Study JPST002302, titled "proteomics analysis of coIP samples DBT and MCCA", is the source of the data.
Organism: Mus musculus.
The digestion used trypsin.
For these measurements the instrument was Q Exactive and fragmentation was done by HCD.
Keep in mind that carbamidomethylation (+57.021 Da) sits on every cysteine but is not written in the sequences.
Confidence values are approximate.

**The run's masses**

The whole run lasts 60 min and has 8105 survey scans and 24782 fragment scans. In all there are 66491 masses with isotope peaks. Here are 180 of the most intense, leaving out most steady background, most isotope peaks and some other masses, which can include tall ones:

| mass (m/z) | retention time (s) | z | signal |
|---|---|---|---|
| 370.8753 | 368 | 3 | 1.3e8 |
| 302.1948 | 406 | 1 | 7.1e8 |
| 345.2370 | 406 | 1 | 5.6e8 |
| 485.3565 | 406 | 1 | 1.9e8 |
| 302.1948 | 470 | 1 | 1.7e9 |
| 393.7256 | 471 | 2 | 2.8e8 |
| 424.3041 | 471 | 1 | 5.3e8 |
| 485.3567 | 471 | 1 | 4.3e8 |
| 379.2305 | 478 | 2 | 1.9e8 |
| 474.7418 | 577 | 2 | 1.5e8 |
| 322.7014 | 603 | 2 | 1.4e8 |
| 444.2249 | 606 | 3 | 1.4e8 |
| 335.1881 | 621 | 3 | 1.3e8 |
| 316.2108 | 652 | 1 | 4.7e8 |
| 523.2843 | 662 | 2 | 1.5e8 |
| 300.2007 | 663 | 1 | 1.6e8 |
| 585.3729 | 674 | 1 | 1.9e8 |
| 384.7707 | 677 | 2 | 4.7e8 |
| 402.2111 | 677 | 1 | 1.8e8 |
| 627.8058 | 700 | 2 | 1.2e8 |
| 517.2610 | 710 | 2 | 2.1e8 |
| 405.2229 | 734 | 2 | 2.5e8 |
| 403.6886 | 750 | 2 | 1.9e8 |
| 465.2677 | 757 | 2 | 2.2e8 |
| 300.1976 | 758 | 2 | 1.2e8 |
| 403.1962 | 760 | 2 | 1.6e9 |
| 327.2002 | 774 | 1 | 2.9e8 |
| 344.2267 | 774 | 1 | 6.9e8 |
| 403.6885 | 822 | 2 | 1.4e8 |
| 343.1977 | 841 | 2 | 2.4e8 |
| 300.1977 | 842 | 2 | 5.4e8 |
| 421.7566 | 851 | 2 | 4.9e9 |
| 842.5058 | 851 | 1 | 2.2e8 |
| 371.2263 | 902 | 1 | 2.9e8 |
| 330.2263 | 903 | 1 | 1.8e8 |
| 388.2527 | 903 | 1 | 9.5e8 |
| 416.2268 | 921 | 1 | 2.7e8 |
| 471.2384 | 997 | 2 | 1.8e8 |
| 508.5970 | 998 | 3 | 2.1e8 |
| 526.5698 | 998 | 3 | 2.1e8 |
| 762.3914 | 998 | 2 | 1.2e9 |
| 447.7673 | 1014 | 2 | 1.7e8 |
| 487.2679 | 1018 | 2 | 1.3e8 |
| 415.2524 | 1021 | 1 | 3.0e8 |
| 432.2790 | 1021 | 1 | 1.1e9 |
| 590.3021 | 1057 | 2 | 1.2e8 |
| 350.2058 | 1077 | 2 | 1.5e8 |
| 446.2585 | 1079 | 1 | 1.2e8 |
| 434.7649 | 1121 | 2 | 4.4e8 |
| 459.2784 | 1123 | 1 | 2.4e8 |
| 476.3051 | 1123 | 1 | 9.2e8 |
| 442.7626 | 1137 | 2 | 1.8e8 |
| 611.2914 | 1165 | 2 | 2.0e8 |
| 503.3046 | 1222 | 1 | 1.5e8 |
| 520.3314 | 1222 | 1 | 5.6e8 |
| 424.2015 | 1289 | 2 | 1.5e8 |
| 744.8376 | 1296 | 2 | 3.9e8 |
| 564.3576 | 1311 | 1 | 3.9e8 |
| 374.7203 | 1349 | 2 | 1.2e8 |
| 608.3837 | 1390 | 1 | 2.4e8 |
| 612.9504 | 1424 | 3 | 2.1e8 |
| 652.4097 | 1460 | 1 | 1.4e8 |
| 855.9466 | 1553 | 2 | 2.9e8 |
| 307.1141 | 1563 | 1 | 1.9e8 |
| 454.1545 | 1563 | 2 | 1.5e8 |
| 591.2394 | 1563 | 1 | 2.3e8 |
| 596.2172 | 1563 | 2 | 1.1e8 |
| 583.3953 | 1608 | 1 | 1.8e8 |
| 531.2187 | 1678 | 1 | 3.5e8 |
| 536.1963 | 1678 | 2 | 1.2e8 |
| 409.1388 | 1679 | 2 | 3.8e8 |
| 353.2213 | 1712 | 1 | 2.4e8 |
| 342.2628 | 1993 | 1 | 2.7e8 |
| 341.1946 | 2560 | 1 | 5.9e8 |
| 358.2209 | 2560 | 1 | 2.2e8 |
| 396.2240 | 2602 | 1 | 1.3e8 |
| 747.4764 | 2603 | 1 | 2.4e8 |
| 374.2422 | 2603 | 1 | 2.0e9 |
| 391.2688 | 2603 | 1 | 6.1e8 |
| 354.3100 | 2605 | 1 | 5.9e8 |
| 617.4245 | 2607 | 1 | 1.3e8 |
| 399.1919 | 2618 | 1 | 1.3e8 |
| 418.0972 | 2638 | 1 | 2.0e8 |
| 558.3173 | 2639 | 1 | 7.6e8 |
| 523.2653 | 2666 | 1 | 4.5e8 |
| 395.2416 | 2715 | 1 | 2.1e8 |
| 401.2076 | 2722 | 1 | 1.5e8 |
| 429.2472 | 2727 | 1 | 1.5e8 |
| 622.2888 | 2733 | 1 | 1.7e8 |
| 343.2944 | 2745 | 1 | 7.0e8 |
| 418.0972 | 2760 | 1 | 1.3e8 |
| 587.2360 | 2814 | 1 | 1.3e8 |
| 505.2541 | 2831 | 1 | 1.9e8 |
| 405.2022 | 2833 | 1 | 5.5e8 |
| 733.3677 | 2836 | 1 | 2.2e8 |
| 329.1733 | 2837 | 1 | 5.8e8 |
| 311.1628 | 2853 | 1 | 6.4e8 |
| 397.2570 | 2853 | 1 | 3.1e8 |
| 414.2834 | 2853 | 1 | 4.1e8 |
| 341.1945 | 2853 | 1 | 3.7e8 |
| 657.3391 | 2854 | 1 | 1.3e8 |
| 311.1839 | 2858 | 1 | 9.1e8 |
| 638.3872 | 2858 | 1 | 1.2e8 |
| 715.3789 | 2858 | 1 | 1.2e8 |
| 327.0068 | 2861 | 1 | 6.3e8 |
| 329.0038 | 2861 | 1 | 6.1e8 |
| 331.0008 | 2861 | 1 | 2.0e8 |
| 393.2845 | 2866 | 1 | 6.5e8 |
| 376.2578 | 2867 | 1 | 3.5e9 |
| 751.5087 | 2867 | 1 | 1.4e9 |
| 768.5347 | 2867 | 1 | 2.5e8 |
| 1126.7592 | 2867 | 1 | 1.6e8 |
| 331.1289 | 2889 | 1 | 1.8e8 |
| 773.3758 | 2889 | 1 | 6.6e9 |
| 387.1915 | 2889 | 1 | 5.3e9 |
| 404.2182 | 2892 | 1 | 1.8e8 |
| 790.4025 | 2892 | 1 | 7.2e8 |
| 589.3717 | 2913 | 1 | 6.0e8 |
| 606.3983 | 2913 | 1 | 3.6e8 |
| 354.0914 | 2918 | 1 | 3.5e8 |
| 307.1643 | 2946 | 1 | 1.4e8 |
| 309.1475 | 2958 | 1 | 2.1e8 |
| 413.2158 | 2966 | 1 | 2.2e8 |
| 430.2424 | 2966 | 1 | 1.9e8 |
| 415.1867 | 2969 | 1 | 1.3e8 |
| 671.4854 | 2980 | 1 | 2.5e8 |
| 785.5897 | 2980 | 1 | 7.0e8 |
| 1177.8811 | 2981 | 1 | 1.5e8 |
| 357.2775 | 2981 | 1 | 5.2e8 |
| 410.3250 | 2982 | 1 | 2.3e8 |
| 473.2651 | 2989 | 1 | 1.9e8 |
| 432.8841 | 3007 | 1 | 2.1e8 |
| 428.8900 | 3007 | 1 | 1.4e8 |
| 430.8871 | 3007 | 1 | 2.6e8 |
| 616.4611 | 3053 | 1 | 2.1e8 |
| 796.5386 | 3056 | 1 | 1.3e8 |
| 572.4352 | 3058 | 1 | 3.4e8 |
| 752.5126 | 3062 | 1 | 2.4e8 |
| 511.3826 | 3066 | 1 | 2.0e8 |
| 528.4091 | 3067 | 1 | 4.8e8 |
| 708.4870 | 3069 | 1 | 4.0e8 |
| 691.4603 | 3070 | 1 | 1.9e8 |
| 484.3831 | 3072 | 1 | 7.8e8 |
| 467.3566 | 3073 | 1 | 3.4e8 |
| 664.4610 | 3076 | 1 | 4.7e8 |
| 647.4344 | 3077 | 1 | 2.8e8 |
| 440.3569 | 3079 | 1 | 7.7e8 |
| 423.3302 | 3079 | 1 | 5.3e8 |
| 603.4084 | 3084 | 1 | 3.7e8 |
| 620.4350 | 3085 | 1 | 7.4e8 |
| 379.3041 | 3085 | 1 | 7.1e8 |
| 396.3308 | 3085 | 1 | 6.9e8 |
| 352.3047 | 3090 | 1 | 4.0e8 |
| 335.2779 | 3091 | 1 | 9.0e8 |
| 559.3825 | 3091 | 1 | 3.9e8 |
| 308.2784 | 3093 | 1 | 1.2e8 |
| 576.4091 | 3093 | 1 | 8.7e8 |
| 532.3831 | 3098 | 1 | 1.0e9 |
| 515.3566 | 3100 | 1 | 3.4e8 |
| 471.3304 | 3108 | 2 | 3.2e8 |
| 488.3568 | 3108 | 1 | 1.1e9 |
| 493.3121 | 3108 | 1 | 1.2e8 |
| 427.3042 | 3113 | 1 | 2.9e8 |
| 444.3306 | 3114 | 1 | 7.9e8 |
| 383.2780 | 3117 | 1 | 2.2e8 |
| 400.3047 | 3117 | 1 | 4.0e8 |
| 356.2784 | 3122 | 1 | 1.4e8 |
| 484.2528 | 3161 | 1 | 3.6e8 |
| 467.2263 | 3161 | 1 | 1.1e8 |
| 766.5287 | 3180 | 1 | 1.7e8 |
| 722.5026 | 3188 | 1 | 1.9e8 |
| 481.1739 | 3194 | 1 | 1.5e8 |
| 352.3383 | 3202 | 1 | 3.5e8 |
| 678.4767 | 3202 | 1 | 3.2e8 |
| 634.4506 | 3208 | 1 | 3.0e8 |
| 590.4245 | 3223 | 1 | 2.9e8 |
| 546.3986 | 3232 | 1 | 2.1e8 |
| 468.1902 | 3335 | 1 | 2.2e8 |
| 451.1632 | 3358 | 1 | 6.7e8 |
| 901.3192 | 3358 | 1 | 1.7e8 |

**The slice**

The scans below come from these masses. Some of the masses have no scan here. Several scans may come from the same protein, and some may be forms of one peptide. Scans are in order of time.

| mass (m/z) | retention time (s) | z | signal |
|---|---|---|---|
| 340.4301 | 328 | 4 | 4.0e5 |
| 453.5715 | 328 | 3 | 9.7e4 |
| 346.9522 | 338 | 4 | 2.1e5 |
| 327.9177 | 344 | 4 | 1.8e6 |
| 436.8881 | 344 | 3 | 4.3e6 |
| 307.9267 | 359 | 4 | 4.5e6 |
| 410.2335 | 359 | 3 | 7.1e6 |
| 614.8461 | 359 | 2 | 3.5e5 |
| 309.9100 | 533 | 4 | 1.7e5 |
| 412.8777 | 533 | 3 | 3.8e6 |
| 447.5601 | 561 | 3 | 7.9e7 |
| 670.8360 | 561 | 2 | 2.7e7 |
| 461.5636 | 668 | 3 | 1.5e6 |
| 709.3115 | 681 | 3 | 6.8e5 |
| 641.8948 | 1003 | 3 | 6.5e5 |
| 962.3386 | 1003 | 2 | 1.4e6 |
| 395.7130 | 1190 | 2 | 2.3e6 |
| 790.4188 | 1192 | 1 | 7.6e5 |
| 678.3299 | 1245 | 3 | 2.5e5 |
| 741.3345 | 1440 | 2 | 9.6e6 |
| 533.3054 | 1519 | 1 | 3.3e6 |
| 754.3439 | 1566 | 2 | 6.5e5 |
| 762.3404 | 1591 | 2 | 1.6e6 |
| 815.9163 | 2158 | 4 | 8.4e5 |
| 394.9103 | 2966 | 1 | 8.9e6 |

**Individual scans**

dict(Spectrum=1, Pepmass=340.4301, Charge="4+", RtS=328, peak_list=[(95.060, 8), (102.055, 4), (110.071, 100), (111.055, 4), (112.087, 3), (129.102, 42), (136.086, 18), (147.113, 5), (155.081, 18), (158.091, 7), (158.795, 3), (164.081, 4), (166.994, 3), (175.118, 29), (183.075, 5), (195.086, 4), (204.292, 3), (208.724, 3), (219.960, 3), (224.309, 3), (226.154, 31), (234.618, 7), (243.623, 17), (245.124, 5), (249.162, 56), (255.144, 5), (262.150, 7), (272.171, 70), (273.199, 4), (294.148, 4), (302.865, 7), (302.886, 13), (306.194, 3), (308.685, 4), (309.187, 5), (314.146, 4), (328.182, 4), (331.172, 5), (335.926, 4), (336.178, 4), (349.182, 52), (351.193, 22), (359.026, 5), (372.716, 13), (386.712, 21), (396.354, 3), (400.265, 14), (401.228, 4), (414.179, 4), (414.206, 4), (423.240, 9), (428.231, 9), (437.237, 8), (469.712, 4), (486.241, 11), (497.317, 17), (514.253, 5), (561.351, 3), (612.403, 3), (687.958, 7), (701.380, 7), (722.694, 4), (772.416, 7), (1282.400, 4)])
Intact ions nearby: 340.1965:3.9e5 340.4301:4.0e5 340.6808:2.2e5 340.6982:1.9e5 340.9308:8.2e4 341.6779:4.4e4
Ion assignments:
175.12 → y1 +R
262.15 → y2 +S
349.18 → y3 +S
486.24 → y4 +H
243.62 → y4++
294.15 → y5++ +T
772.42 → b7
158.09 → y1-NH3
245.12 → y2-NH3
331.17 → y3-H2O
234.62 → y4-H2O++
335.93 → precursor-H2O++++
110.07 → imm(H)
112.09 → imm(R-NH3)
336.18 → precursor-H2O++++ isotope
Top hit: TQILQTSTHSSR
Reliability: high, 90%

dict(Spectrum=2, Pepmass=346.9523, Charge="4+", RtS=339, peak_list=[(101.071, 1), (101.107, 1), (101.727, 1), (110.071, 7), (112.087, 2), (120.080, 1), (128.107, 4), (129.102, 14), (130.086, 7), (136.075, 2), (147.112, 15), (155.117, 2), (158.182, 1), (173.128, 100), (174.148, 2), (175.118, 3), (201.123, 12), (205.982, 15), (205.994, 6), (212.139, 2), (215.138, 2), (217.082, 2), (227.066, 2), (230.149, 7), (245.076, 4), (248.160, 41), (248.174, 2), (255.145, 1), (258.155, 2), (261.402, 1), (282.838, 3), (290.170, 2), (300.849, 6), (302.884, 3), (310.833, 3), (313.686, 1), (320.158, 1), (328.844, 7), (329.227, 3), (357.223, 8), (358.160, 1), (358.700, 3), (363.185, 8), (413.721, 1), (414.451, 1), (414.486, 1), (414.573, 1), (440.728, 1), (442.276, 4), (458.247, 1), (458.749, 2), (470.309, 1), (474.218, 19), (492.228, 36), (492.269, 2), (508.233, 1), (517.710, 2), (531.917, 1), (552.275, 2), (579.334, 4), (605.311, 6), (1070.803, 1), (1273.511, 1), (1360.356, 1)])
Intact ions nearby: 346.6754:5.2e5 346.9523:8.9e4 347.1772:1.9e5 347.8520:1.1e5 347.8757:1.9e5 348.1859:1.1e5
Ion assignments:
175.12 → y1 +R
442.28 → y4 +VAP
579.33 → y5 +H
290.17 → y5++
358.70 → y6++ +H
458.25 → y8++ +AQ
258.16 → b2 +RT
357.22 → b3 +V
470.31 → b4 +I
255.15 → y2-NH3
329.23 → a3
101.07 → imm(Q)
110.07 → imm(H)
112.09 → imm(R-NH3)
Top hit: RTVIAQHHVAPR
Reliability: high, 90%

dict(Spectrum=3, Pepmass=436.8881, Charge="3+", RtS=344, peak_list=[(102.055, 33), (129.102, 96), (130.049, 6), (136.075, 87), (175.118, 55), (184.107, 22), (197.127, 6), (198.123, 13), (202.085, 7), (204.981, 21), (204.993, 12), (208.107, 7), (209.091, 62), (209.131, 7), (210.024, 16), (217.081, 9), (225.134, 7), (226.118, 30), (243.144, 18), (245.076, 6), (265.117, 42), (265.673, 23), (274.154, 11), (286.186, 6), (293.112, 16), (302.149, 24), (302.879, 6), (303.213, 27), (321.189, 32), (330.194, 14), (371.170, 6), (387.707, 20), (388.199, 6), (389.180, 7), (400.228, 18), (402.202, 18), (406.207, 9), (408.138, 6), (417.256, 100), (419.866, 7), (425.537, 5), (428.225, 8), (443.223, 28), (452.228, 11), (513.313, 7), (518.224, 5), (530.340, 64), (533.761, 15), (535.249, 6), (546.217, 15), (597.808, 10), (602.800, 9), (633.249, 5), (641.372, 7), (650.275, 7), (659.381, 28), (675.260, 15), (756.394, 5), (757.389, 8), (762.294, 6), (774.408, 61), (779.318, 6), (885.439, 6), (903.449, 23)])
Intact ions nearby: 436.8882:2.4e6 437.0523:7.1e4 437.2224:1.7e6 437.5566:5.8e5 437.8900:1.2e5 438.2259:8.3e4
Ion assignments:
175.12 → y1 +R
303.21 → y2 +K
417.26 → y3 +N
209.13 → y3++
530.34 → y4 +I
265.67 → y4++
659.38 → y5 +E
330.19 → y5++
774.41 → y6 +D
387.71 → y6++
903.45 → y7 +E
452.23 → y7++
533.76 → y8++ +Y
597.81 → y9++ +K
243.14 → b2 +NK
406.21 → b3 +Y
535.25 → b4 +E
650.28 → b5 +D
779.32 → b6 +E
286.19 → y2-NH3
400.23 → y3-NH3
513.31 → y4-NH3
641.37 → y5-H2O
321.19 → y5-H2O++
756.39 → y6-H2O
757.39 → y6-NH3
885.44 → y7-H2O
443.22 → y7-H2O++
225.13 → b2-H2O
226.12 → b2-NH3
388.20 → b3-H2O
389.18 → b3-NH3
518.22 → b4-NH3
633.25 → b5-NH3
762.29 → b6-NH3
217.08 → internal-ED-CO
245.08 → internal-ED
265.12 → internal-YE-CO
293.11 → internal-YE
408.14 → internal-YED
102.06 → imm(E)
136.08 → imm(Y)
Top hit: NKYEDEINKR
Reliability: very high, 99%

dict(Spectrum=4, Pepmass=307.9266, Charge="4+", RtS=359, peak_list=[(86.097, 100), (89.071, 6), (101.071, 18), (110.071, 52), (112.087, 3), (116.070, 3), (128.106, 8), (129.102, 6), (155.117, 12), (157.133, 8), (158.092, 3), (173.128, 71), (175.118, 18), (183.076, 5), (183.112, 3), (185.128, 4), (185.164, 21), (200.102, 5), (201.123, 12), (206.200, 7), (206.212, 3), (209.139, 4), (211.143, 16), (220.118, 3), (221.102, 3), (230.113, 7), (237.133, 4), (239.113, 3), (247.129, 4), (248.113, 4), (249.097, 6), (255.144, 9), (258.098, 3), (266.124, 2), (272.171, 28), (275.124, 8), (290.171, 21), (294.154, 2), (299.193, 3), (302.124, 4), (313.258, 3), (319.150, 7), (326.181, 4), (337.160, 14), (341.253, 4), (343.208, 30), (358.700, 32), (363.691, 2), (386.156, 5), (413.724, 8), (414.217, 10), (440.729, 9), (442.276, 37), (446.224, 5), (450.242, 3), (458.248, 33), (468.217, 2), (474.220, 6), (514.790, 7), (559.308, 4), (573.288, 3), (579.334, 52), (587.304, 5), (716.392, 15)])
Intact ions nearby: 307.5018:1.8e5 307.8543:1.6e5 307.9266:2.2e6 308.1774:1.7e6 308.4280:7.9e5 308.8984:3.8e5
Compared with scan 2, this peptide measures about 156.10 Da lighter. The peaks in common include that scan's y1, y4, y5, y5++, y6++ and y8++. Shifted by that mass: scan 2's b3 to 201.12 (b2 here).
Ion assignments:
175.12 → y1 +R
272.17 → y2 +P
343.21 → y3 +A
442.28 → y4 +V
579.33 → y5 +H
290.17 → y5++
716.39 → y6 +H
358.70 → y6++
458.25 → y8++ +AQ
514.79 → y9++ +I
201.12 → b2 +TV
158.09 → y1-NH3
255.14 → y2-NH3
326.18 → y3-NH3
414.22 → y7-NH3++
183.11 → b2-H2O
173.13 → a2
157.13 → internal-IA-CO
185.13 → internal-IA
200.10 → internal-AQ
209.14 → internal-HV-CO
237.13 → internal-HV
247.13 → internal-HH-CO
266.12 → internal-QH
275.12 → internal-HH
337.16 → internal-AQH
450.24 → internal-IAQH
474.22 → internal-AQHH
86.10 → imm(L/I)
101.07 → imm(Q)
110.07 → imm(H)
112.09 → imm(R-NH3)
Top hit: TVIAQHHVAPR
Reliability: very high, 99%

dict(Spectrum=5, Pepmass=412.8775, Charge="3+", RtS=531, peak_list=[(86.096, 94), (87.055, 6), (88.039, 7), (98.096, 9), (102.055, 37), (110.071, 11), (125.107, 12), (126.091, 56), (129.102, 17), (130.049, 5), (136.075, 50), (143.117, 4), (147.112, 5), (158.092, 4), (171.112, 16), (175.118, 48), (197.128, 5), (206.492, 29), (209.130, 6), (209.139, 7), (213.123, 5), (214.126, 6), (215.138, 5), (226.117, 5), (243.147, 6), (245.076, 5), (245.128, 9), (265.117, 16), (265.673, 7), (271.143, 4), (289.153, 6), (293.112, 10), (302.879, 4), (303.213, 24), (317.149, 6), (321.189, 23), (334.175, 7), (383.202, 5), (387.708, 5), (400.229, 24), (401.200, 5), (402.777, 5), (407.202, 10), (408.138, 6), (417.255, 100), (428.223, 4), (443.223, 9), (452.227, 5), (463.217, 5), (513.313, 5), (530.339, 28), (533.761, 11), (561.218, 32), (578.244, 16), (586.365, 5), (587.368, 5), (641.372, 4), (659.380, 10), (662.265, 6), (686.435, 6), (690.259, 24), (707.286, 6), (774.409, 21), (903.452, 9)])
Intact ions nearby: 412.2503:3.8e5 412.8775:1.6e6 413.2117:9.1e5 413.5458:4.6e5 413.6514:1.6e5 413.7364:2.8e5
Compared with scan 3, the neutral mass is about 72.03 Da lighter. Recurring here: scan 3's y4, y4++, y5, y6, y6++, y7, y7++ and y8++. Shifted by that mass: scan 3's b2 to 171.11 (b1 here), b3 to 334.18 (b2 here), b4 to 463.22 (b3 here), b5 to 578.24 (b4 here), b6 to 707.29 (b5 here).
Ion assignments:
175.12 → y1 +R
303.21 → y2 +K
417.26 → y3 +N
209.13 → y3++
530.34 → y4 +I
265.67 → y4++
659.38 → y5 +E
774.41 → y6 +D
387.71 → y6++
903.45 → y7 +E
452.23 → y7++
533.76 → y8++ +Y
171.11 → b1 +[+42.0106]-K
334.18 → b2 +Y
463.22 → b3 +E
578.24 → b4 +D
707.29 → b5 +E
158.09 → y1-NH3
400.23 → y3-NH3
513.31 → y4-NH3
641.37 → y5-H2O
321.19 → y5-H2O++
443.22 → y7-H2O++
317.15 → b2-NH3
561.22 → b4-NH3
690.26 → b5-NH3
143.12 → a1
407.20 → precursor-NH3+++
245.08 → internal-ED
265.12 → internal-YE-CO
293.11 → internal-YE
408.14 → internal-YED
86.10 → imm(L/I)
87.06 → imm(N)
88.04 → imm(D)
102.06 → imm(E)
136.08 → imm(Y)
Top hit: [+42.0106]-KYEDEINKR
Reliability: very high, 99%

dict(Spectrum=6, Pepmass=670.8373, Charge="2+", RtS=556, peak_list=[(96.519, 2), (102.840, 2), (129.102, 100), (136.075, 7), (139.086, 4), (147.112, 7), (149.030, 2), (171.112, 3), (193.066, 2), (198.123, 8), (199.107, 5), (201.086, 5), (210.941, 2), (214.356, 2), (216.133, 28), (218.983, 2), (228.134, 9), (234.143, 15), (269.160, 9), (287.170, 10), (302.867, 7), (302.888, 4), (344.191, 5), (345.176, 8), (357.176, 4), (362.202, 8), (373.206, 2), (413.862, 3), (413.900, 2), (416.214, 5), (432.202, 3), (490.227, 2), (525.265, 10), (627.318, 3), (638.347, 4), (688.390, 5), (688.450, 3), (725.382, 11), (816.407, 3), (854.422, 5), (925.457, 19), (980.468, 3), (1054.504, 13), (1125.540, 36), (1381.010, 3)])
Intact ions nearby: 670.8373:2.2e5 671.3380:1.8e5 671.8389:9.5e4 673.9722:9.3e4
Ion assignments:
147.11 → y1 +K
234.14 → y2 +S
362.20 → y3 +Q
525.27 → y4 +Y
638.35 → y5 +L
725.38 → y6 +S
854.42 → y7 +E
925.46 → y8 +A
1054.50 → y9 +E
1125.54 → y10 +A
627.32 → y11++ +K
216.13 → b2 +SK
287.17 → b3 +A
416.21 → b4 +E
816.41 → b8
129.10 → y1-H2O
344.19 → y3-H2O
345.18 → y3-NH3
198.12 → b2-H2O
199.11 → b2-NH3
269.16 → b3-H2O
201.09 → internal-AE
136.08 → imm(Y)
Top hit: SKAEAESLYQSK
Reliability: very high, 99%

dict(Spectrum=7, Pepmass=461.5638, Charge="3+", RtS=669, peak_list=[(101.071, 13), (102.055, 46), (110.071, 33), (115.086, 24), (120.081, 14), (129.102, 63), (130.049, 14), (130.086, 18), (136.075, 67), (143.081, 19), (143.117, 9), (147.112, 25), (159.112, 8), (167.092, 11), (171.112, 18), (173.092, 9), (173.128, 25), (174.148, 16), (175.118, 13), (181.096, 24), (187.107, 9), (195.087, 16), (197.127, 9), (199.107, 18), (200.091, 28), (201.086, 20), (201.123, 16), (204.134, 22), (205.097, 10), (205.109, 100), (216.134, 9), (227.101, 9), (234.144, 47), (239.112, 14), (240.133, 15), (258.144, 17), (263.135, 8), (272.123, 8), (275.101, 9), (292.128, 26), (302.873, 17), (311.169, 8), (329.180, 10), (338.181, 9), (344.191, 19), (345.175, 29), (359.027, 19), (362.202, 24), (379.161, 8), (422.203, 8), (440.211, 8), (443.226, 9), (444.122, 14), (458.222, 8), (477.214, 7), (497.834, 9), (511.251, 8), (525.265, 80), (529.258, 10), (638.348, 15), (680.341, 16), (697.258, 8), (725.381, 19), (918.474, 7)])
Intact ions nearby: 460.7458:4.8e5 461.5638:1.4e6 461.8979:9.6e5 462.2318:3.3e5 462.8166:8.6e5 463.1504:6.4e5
Compared with scan 6, this peptide measures about 42.01 Da heavier. Recurring here: scan 6's y1, y2, y3, y4, y5 and y6. Shifted by that mass: scan 6's b2 to 258.14, b3 to 329.18, b4 to 458.22.
Ion assignments:
147.11 → y1 +K
234.14 → y2 +S
362.20 → y3 +Q
525.27 → y4 +Y
263.14 → y4++
638.35 → y5 +L
725.38 → y6 +S
130.05 → b1 +[+42.0106]-S
258.14 → b2 +K
329.18 → b3 +A
458.22 → b4 +E
529.26 → b5 +A
129.10 → y1-H2O
130.09 → y1-NH3
216.13 → y2-H2O
344.19 → y3-H2O
345.18 → y3-NH3
173.09 → y3-NH3++
240.13 → b2-H2O
311.17 → b3-H2O
440.21 → b4-H2O
102.06 → a1
173.13 → internal-SL-CO
201.09 → internal-AE
201.12 → internal-SL
272.12 → internal-AEA
292.13 → internal-YQ
379.16 → internal-YQS
101.07 → imm(Q)
136.08 → imm(Y)
Top hit: [+42.0106]-SKAEAESLYQSK
Reliability: low, 60%
Could also be: SK[+42.0106]AEAESLYQSK [very low, 35%]
Too few site-determining ions to place the modification firmly.

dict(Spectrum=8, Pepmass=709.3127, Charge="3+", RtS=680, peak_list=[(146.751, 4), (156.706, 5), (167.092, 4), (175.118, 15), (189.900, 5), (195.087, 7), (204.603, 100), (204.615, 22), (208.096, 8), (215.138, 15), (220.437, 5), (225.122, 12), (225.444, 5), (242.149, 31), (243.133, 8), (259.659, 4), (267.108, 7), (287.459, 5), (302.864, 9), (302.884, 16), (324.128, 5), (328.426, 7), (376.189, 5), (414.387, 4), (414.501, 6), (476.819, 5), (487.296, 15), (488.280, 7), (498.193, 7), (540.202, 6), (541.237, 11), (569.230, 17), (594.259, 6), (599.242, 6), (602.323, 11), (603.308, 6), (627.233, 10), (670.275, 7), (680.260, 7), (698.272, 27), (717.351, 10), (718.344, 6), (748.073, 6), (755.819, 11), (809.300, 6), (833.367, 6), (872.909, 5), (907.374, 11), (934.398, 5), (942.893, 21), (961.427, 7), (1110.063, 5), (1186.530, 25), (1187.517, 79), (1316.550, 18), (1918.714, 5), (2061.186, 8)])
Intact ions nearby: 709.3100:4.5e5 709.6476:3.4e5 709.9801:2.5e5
Ion assignments:
175.12 → y1 +R
487.30 → y4 +LAQ
602.32 → y5 +D
717.35 → y6 +D
961.43 → y8 +ED
1187.52 → y10 +PQ[+0.9840]
594.26 → y10++
1316.55 → y11 +E
755.82 → y13++ +GH
907.37 → y16++ +SSE
942.89 → y17++ +A
242.15 → b2 +LQ
225.12 → b2-NH3
324.13 → internal-EGH
Top hit: LQASSEGHEPQ[+0.9840]EDDDLAQR
Reliability: moderate, 80%
Could also be: LQASSEGHEPQEDDDLAQ[+0.9840]R [very low, 15%]
Too few site-determining ions to place the modification firmly.

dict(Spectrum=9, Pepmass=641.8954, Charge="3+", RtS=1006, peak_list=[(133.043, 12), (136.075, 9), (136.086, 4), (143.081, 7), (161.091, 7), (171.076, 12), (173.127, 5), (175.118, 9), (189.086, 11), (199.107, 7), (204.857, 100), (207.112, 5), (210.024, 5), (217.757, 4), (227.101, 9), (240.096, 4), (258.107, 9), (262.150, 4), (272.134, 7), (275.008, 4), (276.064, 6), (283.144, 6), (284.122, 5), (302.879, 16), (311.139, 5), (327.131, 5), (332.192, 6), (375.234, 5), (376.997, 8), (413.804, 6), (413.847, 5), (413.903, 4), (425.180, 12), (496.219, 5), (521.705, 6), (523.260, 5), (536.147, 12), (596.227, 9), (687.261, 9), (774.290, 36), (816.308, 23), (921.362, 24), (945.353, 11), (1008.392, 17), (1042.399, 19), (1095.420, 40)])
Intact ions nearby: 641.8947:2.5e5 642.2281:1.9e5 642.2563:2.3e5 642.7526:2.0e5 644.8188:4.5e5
Ion assignments:
175.12 → y1 +R
596.23 → y4 +TCC
816.31 → y6 +GY
945.35 → y7 +E
1042.40 → y8 +P
521.71 → y8++
276.06 → b2 +CD
536.15 → b4 +ME
133.04 → a1
284.12 → internal-PEG
136.08 → imm(Y)
Top hit: CDMEVSCPEGYTCCR
Reliability: very high, 99%

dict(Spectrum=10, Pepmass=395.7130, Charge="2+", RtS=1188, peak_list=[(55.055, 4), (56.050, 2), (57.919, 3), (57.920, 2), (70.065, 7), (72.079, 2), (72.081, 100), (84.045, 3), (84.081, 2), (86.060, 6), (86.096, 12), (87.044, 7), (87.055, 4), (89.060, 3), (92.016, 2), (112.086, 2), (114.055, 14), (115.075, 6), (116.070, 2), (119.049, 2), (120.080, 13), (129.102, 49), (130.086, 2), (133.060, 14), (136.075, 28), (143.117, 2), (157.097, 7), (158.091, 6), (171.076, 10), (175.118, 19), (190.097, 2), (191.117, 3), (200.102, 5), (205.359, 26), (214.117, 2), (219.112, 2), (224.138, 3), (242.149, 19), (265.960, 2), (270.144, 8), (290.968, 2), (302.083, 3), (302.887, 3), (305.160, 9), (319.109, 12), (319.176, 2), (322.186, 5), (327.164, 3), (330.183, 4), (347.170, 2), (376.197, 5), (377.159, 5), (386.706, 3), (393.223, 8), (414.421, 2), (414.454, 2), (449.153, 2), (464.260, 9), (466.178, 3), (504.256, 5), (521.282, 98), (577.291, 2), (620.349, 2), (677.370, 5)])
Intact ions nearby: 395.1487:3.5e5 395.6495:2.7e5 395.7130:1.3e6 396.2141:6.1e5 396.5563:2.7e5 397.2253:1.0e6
Ion assignments:
175.12 → y1 +R
322.19 → y2 +F
393.22 → y3 +A
464.26 → y4 +A
521.28 → y5 +G
620.35 → y6 +V
677.37 → y7 +G
114.06 → b1 +[+42.0106]-A
171.08 → b2 +G
270.14 → b3 +V
327.16 → b4 +G
158.09 → y1-NH3
305.16 → y2-NH3
376.20 → y3-NH3
504.26 → y5-NH3
86.06 → a1
242.15 → a3
386.71 → precursor-H2O++
129.10 → internal-GV-CO
157.10 → internal-GV
191.12 → internal-AF-CO
200.10 → internal-GAA
214.12 → internal-GVG
219.11 → internal-AF
347.17 → internal-GAAF
72.08 → imm(V)
112.09 → imm(R-NH3)
120.08 → imm(F)
Top hit: [+42.0106]-AGVGAAFR
Reliability: very high, 99%

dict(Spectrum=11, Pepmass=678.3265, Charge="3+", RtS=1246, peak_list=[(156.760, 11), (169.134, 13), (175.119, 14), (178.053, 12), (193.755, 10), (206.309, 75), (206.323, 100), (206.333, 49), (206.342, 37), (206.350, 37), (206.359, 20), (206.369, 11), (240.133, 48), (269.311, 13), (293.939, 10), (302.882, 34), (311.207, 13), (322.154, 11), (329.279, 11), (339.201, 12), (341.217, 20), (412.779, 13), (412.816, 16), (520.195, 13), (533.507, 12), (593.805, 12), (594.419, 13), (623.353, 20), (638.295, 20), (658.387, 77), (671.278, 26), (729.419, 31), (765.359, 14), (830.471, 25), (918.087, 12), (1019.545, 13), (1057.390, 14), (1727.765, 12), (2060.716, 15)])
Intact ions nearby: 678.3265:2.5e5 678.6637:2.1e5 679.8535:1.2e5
Ion assignments:
175.12 → y1 +R
658.39 → y6
729.42 → y7 +A
830.47 → y8 +T
240.13 → b3 +[+26.0157]-GGV
339.20 → b4 +V
671.28 → b7 +CGD
311.21 → a4
Top hit: [+26.0157]-GGVVCGDLCASTTAPVVSTR
Reliability: low, 40%
Could also be: something else [low, 60%]

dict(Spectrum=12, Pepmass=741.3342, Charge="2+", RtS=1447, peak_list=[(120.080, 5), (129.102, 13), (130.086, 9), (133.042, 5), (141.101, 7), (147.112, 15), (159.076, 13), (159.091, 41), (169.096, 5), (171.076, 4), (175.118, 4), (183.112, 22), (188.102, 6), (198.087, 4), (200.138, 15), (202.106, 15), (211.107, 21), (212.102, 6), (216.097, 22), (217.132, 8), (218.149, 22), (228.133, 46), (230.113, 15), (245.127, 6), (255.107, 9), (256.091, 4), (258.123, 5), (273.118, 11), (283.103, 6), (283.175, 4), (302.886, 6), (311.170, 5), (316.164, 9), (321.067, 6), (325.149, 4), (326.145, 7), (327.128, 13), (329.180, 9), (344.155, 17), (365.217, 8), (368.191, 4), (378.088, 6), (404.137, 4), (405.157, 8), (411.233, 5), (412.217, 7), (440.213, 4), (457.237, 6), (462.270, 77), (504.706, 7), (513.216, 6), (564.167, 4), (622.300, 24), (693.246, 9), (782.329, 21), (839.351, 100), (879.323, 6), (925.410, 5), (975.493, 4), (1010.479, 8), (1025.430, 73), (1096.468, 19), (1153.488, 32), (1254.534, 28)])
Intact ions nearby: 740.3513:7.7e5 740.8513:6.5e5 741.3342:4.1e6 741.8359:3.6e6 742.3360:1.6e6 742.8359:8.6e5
Ion assignments:
147.11 → y1 +K
218.15 → y2 +A
365.22 → y3 +F
462.27 → y4 +P
622.30 → y5 +C
782.33 → y6 +C
839.35 → y7 +G
1025.43 → y8 +W
513.22 → y8++
1096.47 → y9 +A
1153.49 → y10 +G
1254.53 → y11 +T
228.13 → b2 +LN
329.18 → b3 +T
457.24 → b5 +GA
129.10 → y1-H2O
130.09 → y1-NH3
504.71 → y8-NH3++
211.11 → b2-NH3
311.17 → b3-H2O
368.19 → b4-H2O
440.21 → b5-NH3
200.14 → a2
159.08 → internal-TG
188.10 → internal-NT-CO
198.09 → internal-NT-H2O
212.10 → internal-TGA-H2O
216.10 → internal-NT
217.13 → internal-PF-CO
230.11 → internal-TGA
245.13 → internal-PF
255.11 → internal-NTG-H2O
258.12 → internal-AW
273.12 → internal-NTG
316.16 → internal-PFA
321.07 → internal-CC
344.16 → internal-NTGA
378.09 → internal-GCC
404.14 → internal-WGC
405.16 → internal-CPF
564.17 → internal-WGCC
120.08 → imm(F)
133.04 → imm(C(cam))
159.09 → imm(W)
Top hit: LNTGAWGCCPFAK
Reliability: very high, 99%

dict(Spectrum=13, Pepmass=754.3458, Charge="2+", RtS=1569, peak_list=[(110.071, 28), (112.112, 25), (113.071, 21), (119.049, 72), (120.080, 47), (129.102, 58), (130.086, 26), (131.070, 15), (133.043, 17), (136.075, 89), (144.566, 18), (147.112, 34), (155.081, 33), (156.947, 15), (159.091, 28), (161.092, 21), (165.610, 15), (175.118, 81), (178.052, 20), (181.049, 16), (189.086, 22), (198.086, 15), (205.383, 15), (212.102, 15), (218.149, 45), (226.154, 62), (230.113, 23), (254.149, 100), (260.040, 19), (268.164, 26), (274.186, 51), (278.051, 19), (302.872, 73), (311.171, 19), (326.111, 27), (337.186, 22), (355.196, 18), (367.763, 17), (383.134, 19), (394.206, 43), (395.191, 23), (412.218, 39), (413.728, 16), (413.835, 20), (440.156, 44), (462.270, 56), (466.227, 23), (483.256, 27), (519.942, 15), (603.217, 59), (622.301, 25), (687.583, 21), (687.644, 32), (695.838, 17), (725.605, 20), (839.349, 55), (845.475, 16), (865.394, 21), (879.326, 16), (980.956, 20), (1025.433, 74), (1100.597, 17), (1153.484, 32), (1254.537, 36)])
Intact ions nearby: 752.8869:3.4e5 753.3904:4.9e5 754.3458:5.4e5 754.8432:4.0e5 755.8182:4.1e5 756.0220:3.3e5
Against scan 12, this peptide measures about 26.02 Da heavier. The peaks in common include that scan's y1, y2, y4, y5, y7, y8, y10 and y11. Shifted by that mass: that scan's b2 to 254.15, b3 to 355.20, b5 to 483.26.
Ion assignments:
147.11 → y1 +K
218.15 → y2 +A
462.27 → y4 +PF
622.30 → y5 +C
839.35 → y7 +GC
1025.43 → y8 +W
1153.48 → y10 +GA
1254.54 → y11 +T
254.15 → b2 +[+26.0157]-LN
355.20 → b3 +T
412.22 → b4 +G
483.26 → b5 +A
129.10 → y1-H2O
130.09 → y1-NH3
337.19 → b3-H2O
394.21 → b4-H2O
395.19 → b4-NH3
466.23 → b5-NH3
112.11 → a1
226.15 → a2
212.10 → internal-TGA-H2O
230.11 → internal-TGA
120.08 → imm(F)
133.04 → imm(C(cam))
159.09 → imm(W)
Top hit: [+26.0157]-LNTGAWGCCPFAK
Reliability: high, 90%

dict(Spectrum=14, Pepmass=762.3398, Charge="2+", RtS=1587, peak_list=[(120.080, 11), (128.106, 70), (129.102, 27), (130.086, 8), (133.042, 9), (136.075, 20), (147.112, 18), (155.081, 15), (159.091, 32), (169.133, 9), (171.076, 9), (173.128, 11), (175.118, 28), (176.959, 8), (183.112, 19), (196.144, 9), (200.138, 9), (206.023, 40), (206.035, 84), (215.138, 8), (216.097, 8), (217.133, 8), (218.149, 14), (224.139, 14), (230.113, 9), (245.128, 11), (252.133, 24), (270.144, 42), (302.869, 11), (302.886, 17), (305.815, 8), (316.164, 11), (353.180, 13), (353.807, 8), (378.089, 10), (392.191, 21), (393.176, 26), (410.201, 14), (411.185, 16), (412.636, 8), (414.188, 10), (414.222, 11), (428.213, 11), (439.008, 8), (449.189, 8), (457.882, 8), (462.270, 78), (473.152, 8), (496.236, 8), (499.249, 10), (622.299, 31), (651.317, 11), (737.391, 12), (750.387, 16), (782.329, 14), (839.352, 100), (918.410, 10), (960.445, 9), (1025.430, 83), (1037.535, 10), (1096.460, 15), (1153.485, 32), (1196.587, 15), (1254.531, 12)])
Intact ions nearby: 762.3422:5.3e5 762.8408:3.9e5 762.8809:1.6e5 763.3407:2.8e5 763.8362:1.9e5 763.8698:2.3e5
Compared with scan 12, this peptide measures about 42.01 Da heavier. The peaks in common include that scan's y4, y5, y6, y7, y8, y9, y10 and y11. Moved by the same mass: that scan's b2 to 270.14, b5 to 499.25.
Ion assignments:
147.11 → y1 +K
218.15 → y2 +A
462.27 → y4 +PF
622.30 → y5 +C
782.33 → y6 +C
839.35 → y7 +G
1025.43 → y8 +W
1096.46 → y9 +A
1153.49 → y10 +G
1254.53 → y11 +T
270.14 → b2 +[+42.0106]-LN
428.21 → b4 +TG
499.25 → b5 +A
129.10 → y1-H2O
130.09 → y1-NH3
200.14 → y2-H2O
252.13 → b2-H2O
353.18 → b3-H2O
410.20 → b4-H2O
411.19 → b4-NH3
128.11 → a1
216.10 → internal-NT
217.13 → internal-PF-CO
230.11 → internal-TGA
245.13 → internal-PF
316.16 → internal-PFA
378.09 → internal-GCC
120.08 → imm(F)
133.04 → imm(C(cam))
159.09 → imm(W)
Top hit: [+42.0106]-LNTGAWGCCPFAK
Reliability: moderate, 80%
Could also be: something else [very low, 20%]

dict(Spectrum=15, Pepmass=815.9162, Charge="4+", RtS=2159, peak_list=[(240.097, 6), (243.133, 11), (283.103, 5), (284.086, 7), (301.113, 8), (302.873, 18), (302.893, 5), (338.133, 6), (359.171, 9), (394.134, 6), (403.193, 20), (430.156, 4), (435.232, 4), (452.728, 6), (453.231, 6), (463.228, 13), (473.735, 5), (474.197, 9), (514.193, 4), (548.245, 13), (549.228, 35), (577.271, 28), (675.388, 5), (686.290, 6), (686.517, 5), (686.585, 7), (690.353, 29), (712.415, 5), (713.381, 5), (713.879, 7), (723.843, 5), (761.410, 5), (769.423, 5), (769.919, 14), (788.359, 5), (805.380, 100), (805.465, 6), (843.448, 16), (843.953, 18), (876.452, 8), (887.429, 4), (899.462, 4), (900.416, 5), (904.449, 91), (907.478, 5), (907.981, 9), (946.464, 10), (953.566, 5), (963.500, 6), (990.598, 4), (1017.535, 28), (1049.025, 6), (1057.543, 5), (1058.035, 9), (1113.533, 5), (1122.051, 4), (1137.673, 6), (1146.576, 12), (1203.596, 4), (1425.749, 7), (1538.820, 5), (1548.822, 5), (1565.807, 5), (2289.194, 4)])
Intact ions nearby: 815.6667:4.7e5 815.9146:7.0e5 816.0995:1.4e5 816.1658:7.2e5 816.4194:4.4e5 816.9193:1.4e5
Ion assignments:
243.13 → b2 +LE
805.38 → b7
904.45 → b8 +V
1017.54 → b9 +L
788.36 → b7-NH3
887.43 → b8-NH3
876.45 → a8
Top hit: LEDTAFQVLLALPLSKDESSDNFGSFFLR selected as M+1
Reliability: low, 55%
Could also be: something else [low, 45%]

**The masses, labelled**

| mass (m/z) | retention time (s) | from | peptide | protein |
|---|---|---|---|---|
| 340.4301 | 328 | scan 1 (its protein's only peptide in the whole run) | TQILQTSTHSSR | Krt77 (or a close relative), a contaminant (rests on one peptide) |
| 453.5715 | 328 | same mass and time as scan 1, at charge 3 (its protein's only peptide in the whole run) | TQILQTSTHSSR | Krt77 (or a close relative), a contaminant (rests on one peptide) |
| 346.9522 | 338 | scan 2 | RTVIAQHHVAPR | Nccrp1 |
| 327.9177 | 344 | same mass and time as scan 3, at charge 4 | NKYEDEINKR | KRT1 of Homo sapiens (or a close relative), a contaminant |
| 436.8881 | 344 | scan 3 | NKYEDEINKR | KRT1 of Homo sapiens (or a close relative), a contaminant |
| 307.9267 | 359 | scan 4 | TVIAQHHVAPR | Nccrp1 |
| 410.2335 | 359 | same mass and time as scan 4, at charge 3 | TVIAQHHVAPR | Nccrp1 |
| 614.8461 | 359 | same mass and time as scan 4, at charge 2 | TVIAQHHVAPR | Nccrp1 |
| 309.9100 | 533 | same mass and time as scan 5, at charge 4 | [+42.0106]-KYEDEINKR | KRT1 of Homo sapiens (or a close relative), a contaminant |
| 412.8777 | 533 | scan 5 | [+42.0106]-KYEDEINKR | KRT1 of Homo sapiens (or a close relative), a contaminant |
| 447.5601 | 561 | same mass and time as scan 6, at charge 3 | SKAEAESLYQSK | KRT1 of Homo sapiens (or a close relative), a contaminant |
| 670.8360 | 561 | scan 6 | SKAEAESLYQSK | KRT1 of Homo sapiens (or a close relative), a contaminant |
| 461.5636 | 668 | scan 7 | [+42.0106]-SKAEAESLYQSK (site uncertain) | KRT1 of Homo sapiens (or a close relative), a contaminant |
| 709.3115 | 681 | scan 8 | LQASSEGHEPQ[+0.9840]EDDDLAQR (site uncertain) | Mrps23 |
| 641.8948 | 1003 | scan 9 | CDMEVSCPEGYTCCR | Grn |
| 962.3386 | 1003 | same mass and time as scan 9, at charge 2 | CDMEVSCPEGYTCCR | Grn |
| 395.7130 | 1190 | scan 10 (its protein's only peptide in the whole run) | [+42.0106]-AGVGAAFR | Tmem256 (rests on one peptide) |
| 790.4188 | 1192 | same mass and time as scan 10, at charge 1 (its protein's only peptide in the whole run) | [+42.0106]-AGVGAAFR | Tmem256 (rests on one peptide) |
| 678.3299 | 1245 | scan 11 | [+26.0157]-GGVVCGDLCASTTAPVVSTR (only a guess) | - |
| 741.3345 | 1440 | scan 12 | LNTGAWGCCPFAK | Grn |
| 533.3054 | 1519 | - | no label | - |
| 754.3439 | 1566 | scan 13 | [+26.0157]-LNTGAWGCCPFAK | Grn |
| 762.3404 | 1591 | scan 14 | [+42.0106]-LNTGAWGCCPFAK (uncertain) | Grn, if the peptide is right |
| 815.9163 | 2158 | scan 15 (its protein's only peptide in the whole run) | LEDTAFQVLLALPLSKDESSDNFGSFFLR selected as M+1 (uncertain) | Lrpprc, if the peptide is right (rests on one peptide) |
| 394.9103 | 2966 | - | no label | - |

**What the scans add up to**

- Scans 2 and 4: 2 peptides of F-box only protein 50 (Nccrp1, G3X9C2). These scans cover residues 197-208 of its 266 residues.
- Scans 3, 5, 6 and 7: 3 peptides of Keratin, type II cytoskeletal 1 (KRT1, P04264, Homo sapiens), a common contaminant. These scans cover residues 268-277 and 365-376 of its 644 residues. 2 of the peptides could also come from a close relative.
- Scans 9, 12 and 13: 2 peptides of Progranulin (Grn, P28798). These scans cover residues 282-309 of its 589 residues. Scan 14 may belong here too.